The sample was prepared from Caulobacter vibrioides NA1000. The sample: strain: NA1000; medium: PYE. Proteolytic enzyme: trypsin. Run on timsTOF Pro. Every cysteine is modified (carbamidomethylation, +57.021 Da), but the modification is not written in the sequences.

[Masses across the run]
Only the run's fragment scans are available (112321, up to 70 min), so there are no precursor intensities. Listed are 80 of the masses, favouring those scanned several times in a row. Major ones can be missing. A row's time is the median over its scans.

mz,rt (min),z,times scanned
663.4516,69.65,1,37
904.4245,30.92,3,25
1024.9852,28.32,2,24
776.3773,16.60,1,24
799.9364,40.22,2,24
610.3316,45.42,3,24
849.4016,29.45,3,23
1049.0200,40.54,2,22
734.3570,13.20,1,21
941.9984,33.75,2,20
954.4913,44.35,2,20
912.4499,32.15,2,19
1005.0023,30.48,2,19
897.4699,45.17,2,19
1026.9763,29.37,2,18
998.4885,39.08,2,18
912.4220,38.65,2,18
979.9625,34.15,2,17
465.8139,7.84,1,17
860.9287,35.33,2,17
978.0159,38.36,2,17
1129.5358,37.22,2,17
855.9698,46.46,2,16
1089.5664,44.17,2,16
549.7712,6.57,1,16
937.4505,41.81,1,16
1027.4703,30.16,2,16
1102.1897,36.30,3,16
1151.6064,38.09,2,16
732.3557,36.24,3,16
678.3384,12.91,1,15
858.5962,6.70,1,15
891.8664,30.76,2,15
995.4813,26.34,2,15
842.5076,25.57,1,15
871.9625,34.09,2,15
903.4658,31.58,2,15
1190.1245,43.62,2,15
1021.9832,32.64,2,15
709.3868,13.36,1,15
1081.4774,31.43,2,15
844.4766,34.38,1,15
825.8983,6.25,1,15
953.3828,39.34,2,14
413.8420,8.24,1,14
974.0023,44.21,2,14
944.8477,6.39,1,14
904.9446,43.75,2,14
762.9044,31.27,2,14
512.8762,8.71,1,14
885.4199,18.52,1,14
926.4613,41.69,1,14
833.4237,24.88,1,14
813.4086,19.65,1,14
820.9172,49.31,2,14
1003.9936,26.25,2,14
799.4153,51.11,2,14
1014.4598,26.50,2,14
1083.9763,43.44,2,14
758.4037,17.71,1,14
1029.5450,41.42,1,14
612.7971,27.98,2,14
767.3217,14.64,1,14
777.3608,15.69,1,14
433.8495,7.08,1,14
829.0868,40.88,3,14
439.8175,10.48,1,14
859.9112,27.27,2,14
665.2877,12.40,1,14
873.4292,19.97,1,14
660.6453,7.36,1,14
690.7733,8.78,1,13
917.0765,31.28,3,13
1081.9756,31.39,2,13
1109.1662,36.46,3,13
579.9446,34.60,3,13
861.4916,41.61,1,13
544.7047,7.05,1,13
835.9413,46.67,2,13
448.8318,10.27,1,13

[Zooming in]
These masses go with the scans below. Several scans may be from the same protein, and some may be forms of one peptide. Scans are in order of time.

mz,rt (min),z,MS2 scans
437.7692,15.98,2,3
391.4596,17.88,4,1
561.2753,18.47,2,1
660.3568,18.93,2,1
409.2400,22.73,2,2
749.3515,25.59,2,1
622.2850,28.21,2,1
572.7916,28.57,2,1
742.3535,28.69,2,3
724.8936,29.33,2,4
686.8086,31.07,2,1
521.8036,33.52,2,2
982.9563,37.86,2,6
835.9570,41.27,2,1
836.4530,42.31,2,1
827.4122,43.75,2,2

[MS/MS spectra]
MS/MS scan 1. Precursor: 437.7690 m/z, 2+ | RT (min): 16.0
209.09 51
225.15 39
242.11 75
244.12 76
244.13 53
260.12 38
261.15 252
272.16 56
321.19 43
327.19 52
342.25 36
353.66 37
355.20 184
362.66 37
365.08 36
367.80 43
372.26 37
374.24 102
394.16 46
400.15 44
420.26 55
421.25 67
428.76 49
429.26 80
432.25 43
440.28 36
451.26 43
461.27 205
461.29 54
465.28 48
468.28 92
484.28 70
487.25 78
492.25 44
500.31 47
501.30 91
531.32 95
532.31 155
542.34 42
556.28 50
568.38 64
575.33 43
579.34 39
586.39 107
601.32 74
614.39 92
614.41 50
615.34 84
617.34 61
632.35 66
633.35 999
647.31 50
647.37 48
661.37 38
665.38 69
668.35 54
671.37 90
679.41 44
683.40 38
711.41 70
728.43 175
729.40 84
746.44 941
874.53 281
Annotated peaks: y2-NH3 at 244.13, y2 at 261.15, internal-ASI at 272.16, y3 at 374.24, p-H2O^2+ at 428.76, p-NH3^2+ at 429.26, y4 at 461.27, b5-NH3 at 484.28, b5 at 501.30, y5 at 532.31, a6 at 586.39, b6 at 614.39, y6-H2O at 615.34, y6 at 633.35, b7-NH3 at 711.41, b7 at 728.43, y7-NH3 at 729.40, y7 at 746.44, p at 874.53
Call: KLTASINK
Conf.: 99%

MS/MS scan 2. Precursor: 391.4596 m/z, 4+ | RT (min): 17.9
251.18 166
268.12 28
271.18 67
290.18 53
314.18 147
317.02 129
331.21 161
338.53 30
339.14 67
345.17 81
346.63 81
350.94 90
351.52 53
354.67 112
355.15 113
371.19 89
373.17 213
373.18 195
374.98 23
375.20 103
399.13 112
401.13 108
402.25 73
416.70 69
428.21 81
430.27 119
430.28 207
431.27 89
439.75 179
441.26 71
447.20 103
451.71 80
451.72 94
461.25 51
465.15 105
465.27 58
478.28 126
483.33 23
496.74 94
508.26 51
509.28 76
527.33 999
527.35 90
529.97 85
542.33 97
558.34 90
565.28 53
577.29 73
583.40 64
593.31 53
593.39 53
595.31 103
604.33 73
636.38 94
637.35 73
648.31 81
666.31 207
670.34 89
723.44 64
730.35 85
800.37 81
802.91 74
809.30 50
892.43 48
Annotated peaks: y3-NH3 at 314.18, y3 at 331.21, b3 at 373.17, internal-KPSD at 428.21, y4 at 430.28, y8^2+ at 439.75, y5 at 527.33, b7 at 800.37
Call: DKEKPSDHVPVVGR
Conf.: 90%

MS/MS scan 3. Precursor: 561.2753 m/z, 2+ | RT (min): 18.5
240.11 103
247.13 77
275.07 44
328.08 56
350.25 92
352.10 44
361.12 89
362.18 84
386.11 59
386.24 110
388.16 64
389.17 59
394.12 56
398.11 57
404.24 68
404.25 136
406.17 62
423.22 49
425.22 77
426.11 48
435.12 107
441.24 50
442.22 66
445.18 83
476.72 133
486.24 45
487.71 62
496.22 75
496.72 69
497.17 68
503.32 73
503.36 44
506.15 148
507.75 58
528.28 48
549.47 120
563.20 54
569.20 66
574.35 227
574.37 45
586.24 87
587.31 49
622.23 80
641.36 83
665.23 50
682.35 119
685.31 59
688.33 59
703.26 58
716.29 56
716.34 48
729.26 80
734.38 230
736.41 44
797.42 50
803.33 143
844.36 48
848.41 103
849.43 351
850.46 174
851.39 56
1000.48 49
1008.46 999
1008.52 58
Annotated peaks: y4-H2O at 386.24, b3 at 388.16, y4 at 404.25, internal-NCAV at 445.18, y9-NH3^2+ at 496.22, y5 at 503.32, y6 at 574.35, y7 at 734.38, y9 at 1008.46
Call: ICNCAVGTVK
Conf.: 99%

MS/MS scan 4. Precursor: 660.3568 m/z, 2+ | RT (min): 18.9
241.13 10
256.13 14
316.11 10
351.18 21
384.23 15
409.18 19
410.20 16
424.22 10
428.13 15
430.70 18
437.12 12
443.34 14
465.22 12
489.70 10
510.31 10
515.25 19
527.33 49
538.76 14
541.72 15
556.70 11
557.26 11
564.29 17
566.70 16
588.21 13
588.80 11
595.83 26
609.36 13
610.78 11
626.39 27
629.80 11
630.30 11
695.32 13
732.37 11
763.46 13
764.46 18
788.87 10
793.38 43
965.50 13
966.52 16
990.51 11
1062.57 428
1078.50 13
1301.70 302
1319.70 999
Annotated peaks: b4-H2O at 424.22, y5-NH3 at 510.31, y5 at 527.33, b5 at 557.26, b11-H2O^2+ at 564.29, y11^2+ at 595.83, y6-NH3 at 609.36, y6 at 626.39, y7 at 763.46, b7 at 793.38, y9 at 965.50, y10 at 1062.57, p at 1319.70
Call: EKPSDHVPVVGR
Conf.: 99%

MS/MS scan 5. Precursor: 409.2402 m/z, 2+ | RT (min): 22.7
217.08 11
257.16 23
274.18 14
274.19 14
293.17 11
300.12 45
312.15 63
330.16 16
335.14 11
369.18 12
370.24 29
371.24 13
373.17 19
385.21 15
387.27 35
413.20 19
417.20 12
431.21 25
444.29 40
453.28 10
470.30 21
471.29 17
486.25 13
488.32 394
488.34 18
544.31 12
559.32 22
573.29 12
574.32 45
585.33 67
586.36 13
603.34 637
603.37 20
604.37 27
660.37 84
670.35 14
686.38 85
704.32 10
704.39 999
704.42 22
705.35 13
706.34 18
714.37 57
Annotated peaks: y2-NH3 at 257.16, y2 at 274.19, y5-H2O^2+ at 293.17, b3-H2O at 312.15, b3 at 330.16, y3-NH3 at 370.24, y3 at 387.27, b4-H2O at 413.20, b4 at 431.21, y4-H2O at 470.30, y4-NH3 at 471.29, y4 at 488.32, y5-H2O at 585.33, y5 at 603.34, y6-H2O at 686.38, y6 at 704.39
Call: ITDTLVR
Conf.: 99%

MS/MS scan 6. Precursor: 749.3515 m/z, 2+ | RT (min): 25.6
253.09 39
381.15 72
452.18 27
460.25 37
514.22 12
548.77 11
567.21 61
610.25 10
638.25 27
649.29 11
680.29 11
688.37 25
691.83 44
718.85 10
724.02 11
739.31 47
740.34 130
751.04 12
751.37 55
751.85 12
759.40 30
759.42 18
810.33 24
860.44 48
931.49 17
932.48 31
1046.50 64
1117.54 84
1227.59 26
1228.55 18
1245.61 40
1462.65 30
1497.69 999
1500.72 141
Annotated peaks: b2 at 253.09, b3 at 381.15, b4 at 452.18, y4 at 460.25, b5 at 567.21, a6 at 610.25, b6 at 638.25, y6 at 688.37, y13^2+ at 691.83, b7 at 739.31, p-H2O^2+ at 740.34, y7 at 759.40, b8 at 810.33, y8 at 860.44, y9 at 931.49, y10 at 1046.50, y11 at 1117.54, y12-H2O at 1227.59, y12 at 1245.61, p at 1497.69
Call: DHQADATALDDLGR
Conf.: 99%

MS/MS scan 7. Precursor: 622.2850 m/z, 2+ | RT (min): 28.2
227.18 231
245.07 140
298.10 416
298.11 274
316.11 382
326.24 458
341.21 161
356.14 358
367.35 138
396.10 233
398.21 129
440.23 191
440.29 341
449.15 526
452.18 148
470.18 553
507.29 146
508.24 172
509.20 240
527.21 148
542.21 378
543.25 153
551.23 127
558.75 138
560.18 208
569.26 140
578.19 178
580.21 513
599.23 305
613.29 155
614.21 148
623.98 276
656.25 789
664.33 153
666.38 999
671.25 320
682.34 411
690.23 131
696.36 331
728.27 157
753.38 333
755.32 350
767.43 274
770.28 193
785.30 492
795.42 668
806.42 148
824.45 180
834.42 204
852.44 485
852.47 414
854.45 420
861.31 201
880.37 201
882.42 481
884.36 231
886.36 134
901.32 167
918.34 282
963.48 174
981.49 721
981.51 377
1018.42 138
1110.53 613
Annotated peaks: b2 at 227.18, y2-H2O at 245.07, b3 at 326.24, b5 at 440.29, y4 at 449.15, internal-PEEGE at 542.21, y5-H2O at 560.18, y5 at 578.19, p-H2O^2+ at 613.29, b7 at 666.38, internal-PEEGEE at 671.25, a8 at 767.43, b8 at 795.42, a9 at 824.45, b9-H2O at 834.42, b9 at 852.44, y8 at 861.31, y9 at 918.34, b10-H2O at 963.48, b10 at 981.49, b11 at 1110.53
Call: LLVGGPEEGEED
Conf.: 99%

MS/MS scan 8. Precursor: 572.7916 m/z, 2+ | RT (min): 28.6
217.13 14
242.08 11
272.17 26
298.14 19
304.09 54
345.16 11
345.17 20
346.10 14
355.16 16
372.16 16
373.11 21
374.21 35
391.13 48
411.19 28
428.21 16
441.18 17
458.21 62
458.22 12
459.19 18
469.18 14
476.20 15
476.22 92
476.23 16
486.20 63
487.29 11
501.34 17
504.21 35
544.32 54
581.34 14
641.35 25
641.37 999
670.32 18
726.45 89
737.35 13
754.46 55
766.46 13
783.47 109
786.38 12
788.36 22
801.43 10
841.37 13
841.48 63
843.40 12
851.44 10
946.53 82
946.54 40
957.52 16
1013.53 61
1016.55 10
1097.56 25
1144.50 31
Annotated peaks: b3 at 304.09, b4-H2O at 373.11, y3 at 374.21, b4 at 391.13, a5 at 476.22, b5-H2O at 486.20, y4 at 487.29, b5 at 504.21, y5 at 544.32, y6 at 641.37, y7 at 754.46, y8 at 841.48, y10 at 1013.53
Call: MGDSLPGLQAR
Conf.: 99%

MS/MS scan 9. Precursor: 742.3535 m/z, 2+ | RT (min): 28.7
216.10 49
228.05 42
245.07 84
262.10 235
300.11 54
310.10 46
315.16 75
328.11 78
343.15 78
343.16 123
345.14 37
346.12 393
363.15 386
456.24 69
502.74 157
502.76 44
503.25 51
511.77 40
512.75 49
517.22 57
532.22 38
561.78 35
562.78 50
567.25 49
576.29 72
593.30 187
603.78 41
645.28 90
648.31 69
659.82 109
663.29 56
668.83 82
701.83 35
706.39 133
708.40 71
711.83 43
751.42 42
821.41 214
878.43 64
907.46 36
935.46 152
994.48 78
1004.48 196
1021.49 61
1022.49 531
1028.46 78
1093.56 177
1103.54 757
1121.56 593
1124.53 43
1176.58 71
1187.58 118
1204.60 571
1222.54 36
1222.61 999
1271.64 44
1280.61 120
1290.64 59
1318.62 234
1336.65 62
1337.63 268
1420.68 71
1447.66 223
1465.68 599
Annotated peaks: a3 at 216.10, y2-NH3 at 245.07, y2 at 262.10, a4 at 315.16, b4 at 343.16, y3-H2O at 345.14, y3-NH3 at 346.12, y3 at 363.15, b5 at 456.24, b11-H2O^2+ at 502.74, y5-NH3 at 532.22, b6 at 593.30, y7-H2O at 645.28, b14-H2O^2+ at 659.82, y7 at 663.29, b14^2+ at 668.83, b7 at 706.39, b8 at 821.41, b9 at 878.43, a10 at 907.46, b10 at 935.46, b11-H2O at 1004.48, b11 at 1022.49, y10 at 1028.46, a12 at 1093.56, b12-H2O at 1103.54, b12 at 1121.56, y11-NH3 at 1124.53, b13-H2O at 1204.60, b13 at 1222.61, y13-NH3 at 1280.61, b14-H2O at 1318.62, b14 at 1336.65
Call: DAGVIHIDGGSVTNE
Conf.: 99%

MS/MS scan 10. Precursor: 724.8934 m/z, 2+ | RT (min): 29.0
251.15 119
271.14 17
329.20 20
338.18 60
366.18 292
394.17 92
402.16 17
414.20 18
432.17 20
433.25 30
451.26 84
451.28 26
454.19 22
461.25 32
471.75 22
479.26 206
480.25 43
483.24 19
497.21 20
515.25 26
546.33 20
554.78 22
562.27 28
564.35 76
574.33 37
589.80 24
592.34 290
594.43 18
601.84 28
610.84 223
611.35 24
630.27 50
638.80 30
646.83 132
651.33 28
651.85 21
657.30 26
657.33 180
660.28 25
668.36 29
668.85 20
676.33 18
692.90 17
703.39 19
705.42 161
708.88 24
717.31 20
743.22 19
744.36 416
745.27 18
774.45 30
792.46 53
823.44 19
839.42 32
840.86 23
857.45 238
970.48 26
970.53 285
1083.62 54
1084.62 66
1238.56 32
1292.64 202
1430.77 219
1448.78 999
Annotated peaks: internal-QAA at 271.14, a3 at 338.18, b3 at 366.18, b4-H2O at 461.25, b4 at 479.26, b5-H2O at 574.33, b5 at 592.34, y11-H2O^2+ at 601.84, y11^2+ at 610.84, y6 at 657.33, y12^2+ at 668.36, b6 at 705.42, y7 at 744.36, b7-H2O at 774.45, b7 at 792.46, y8-H2O at 839.42, y8 at 857.45, y9 at 970.53, y10 at 1083.62, y10 M+1 at 1084.62, p at 1448.78
Call: IDHLLLSPQAADR
Conf.: 99%

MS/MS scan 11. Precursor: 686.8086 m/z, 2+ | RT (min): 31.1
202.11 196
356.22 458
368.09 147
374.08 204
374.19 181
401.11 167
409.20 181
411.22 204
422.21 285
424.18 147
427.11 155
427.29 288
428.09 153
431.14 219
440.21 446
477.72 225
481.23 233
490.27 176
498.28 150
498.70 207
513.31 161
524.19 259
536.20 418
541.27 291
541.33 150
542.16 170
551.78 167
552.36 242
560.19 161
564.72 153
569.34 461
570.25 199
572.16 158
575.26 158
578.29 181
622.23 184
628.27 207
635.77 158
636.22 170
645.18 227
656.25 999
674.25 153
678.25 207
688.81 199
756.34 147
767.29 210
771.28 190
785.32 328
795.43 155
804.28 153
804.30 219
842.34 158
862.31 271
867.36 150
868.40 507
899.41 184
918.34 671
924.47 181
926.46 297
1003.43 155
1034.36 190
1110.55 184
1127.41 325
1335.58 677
Compared with scan 7, this peptide measures about 129.05 Da heavier. The peaks in common include scan 7's y9. Shifted by that mass: that scan's b2 to 356.22 (b3 here), b5 to 569.34 (b6 here), b7 to 795.43 (b8 here), b8 to 924.47 (b9 here), b10 to 1110.55 (b11 here).
Annotated peaks: b3 at 356.22, y4-H2O at 431.14, a6 at 541.33, y5-H2O at 560.19, b6 at 569.34, b8 at 795.43, y7 at 804.28, y9 at 918.34, b9 at 924.47, b11 at 1110.55
Call: ELLVGGPEEGEED
Conf.: 99%

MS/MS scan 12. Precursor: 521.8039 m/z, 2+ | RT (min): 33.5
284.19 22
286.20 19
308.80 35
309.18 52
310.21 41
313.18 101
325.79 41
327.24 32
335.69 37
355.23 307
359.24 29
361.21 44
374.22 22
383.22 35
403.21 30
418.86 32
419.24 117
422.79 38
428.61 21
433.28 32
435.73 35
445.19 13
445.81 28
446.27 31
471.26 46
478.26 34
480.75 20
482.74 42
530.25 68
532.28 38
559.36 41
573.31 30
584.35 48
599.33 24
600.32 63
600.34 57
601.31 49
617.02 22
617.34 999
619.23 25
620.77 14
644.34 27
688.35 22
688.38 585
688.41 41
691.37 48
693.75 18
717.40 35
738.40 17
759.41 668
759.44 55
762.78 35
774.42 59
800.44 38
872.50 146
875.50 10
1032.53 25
Annotated peaks: b3 at 284.19, a4 at 327.24, y6-H2O^2+ at 335.69, b4 at 355.23, y3 at 419.24, y5-H2O at 599.33, y5 at 617.34, y6 at 688.38, y7 at 759.41, y8 at 872.50
Call: AVIAAPTPFR
Conf.: 99%

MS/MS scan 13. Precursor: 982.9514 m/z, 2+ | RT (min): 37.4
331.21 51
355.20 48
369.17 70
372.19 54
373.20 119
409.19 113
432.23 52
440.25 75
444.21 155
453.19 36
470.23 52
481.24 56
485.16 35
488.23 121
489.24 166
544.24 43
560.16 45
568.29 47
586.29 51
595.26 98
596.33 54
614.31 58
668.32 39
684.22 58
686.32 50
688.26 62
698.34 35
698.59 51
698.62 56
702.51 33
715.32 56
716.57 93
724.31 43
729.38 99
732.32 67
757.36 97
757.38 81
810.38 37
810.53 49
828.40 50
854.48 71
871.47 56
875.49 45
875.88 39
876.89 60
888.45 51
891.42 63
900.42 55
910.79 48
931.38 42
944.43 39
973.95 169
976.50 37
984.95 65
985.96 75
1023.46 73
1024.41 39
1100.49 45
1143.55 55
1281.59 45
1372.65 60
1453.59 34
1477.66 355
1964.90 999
Annotated peaks: b4-H2O at 355.20, y3 at 409.19, b5-H2O at 470.23, b5 at 488.23, y5 at 595.26, b7-H2O at 668.32, b7 at 686.32, a8 at 729.38, b8 at 757.38, b9-H2O at 810.38, b9 at 828.40, y17^2+ at 875.88, p-H2O^2+ at 973.95, y14 at 1477.66, p at 1964.90
Call: TLTGDPTAADDLAQDAMMK
Conf.: 90%

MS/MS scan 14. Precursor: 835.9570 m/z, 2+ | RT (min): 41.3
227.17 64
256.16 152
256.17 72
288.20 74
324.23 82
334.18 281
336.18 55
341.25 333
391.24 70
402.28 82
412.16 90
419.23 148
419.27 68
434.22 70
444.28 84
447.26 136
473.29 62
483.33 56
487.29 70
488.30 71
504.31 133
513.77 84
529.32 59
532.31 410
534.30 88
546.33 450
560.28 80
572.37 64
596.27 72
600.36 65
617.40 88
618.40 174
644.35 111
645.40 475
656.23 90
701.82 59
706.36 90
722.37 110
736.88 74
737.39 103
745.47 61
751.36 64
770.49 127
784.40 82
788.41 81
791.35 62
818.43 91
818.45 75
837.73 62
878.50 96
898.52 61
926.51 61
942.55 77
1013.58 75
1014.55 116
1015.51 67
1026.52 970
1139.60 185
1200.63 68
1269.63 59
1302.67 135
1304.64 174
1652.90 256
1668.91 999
Annotated peaks: b3 at 256.17, internal-GIY at 334.18, y4 at 434.22, internal-GIYL at 447.26, internal-IYLP at 487.29, y10^2+ at 513.77, b5 at 532.31, a6 at 617.40, y6 at 644.35, b6 at 645.40, y14^2+ at 736.88, y10 at 1026.52, y11 at 1139.60, y12 at 1302.67
Call: VVGIYLPNGNPIGTEK
Conf.: 90%

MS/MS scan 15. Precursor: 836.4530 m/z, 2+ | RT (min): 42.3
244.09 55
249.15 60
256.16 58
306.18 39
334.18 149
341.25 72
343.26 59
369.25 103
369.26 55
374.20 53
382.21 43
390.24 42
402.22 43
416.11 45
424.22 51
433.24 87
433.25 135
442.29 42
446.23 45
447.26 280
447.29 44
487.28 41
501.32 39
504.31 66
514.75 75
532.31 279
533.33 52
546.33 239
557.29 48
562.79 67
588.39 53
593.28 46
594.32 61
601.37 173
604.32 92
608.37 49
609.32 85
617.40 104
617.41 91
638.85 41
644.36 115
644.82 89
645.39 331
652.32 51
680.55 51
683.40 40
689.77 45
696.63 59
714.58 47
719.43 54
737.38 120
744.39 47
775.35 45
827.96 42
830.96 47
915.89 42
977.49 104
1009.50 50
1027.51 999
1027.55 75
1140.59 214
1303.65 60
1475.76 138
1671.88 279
Relative to scan 14, this peptide measures about 0.99 Da heavier. The peaks in common include that scan's b3, b5, b6 and y6. Shifted by that mass, divided by the ion's charge: that scan's y10 to 1027.51, y11 to 1140.59, y12 to 1303.65, y14^2+ to 737.38.
Annotated peaks: b3 at 256.16, b4 at 369.25, internal-YLP at 374.20, internal-GNPI at 382.21, internal-IYL at 390.24, internal-VGIY at 433.24, internal-GIYL at 447.26, b5 at 532.31, a6 at 617.40, y6 at 644.36, b6 at 645.39, y14^2+ at 737.38, y10-H2O at 1009.50, y10 at 1027.51, y11 at 1140.59, y12 at 1303.65, p at 1671.88
Call: VVGIYLPN[Deamidated]GNPIGTEK
Conf.: 75%
Lower-ranked matches: VVGIYLPNGN[Deamidated]PIGTEK - 5%
Too few site-determining ions to place the modification firmly.

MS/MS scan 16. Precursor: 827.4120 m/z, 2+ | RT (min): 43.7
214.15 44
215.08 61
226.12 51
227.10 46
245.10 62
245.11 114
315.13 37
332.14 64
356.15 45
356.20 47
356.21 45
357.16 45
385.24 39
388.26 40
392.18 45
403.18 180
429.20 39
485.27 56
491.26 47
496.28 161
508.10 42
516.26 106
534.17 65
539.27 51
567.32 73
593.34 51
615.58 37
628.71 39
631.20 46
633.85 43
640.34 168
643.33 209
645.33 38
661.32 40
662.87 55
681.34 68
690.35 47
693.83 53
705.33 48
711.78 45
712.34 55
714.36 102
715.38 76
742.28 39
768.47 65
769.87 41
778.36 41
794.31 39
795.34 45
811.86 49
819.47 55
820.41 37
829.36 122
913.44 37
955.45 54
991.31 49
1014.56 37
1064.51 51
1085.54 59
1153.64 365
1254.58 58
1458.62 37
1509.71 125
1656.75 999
Annotated peaks: b4 at 385.24, y4-H2O at 429.20, y6 at 643.33, b7 at 714.36
Call: TLVAVDDPEAPVALDE
Conf.: 55%

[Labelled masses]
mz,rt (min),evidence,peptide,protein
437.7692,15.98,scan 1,KLTASINK,recA
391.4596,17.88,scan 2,DKEKPSDHVPVVGR,Exodeoxyribonuclease III (A0A0H3C856)
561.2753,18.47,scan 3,ICNCAVGTVK,sigT
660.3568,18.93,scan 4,EKPSDHVPVVGR,Exodeoxyribonuclease III (A0A0H3C856)
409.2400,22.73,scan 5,ITDTLVR,recA
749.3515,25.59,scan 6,DHQADATALDDLGR,nhaA
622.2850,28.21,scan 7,LLVGGPEEGEED,recA
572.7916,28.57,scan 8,MGDSLPGLQAR,recA
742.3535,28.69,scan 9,DAGVIHIDGGSVTNE,Nonspecific lipid-transfer protein (A0A0H3CBU0)
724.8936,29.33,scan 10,IDHLLLSPQAADR,Exodeoxyribonuclease III (A0A0H3C856)
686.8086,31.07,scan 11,ELLVGGPEEGEED,recA
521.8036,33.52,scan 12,AVIAAPTPFR,Exodeoxyribonuclease III (A0A0H3C856)
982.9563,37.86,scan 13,TLTGDPTAADDLAQDAMMK,sigT
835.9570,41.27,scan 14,VVGIYLPNGNPIGTEK,Exodeoxyribonuclease III (A0A0H3C856)
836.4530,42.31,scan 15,VVGIYLPN[Deamidated]GNPIGTEK (site uncertain),Exodeoxyribonuclease III (A0A0H3C856)
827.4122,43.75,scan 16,TLVAVDDPEAPVALDE (uncertain),"sigT, if the peptide is right"

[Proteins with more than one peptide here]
- Scans 1, 5, 7, 8 and 11: 5 peptides of Protein RecA (recA, B8H3I7). These scans cover residues 139-145, 170-180, 188-195 and 344-356 of its 356 residues.
- Scans 2, 4, 10, 12, 14 and 15: 5 peptides of Exodeoxyribonuclease III (CCNA_02090, A0A0H3C856). These scans cover residues 97-122, 222-234 and 246-259 of its 262 residues.
- Scans 3 and 13: 2 peptides of RNA polymerase EcfG family sigma factor sigT (sigT, A0A0H3CDS0). These scans cover residues 36-54 and 148-157 of its 201 residues. Scan 16 may belong here too.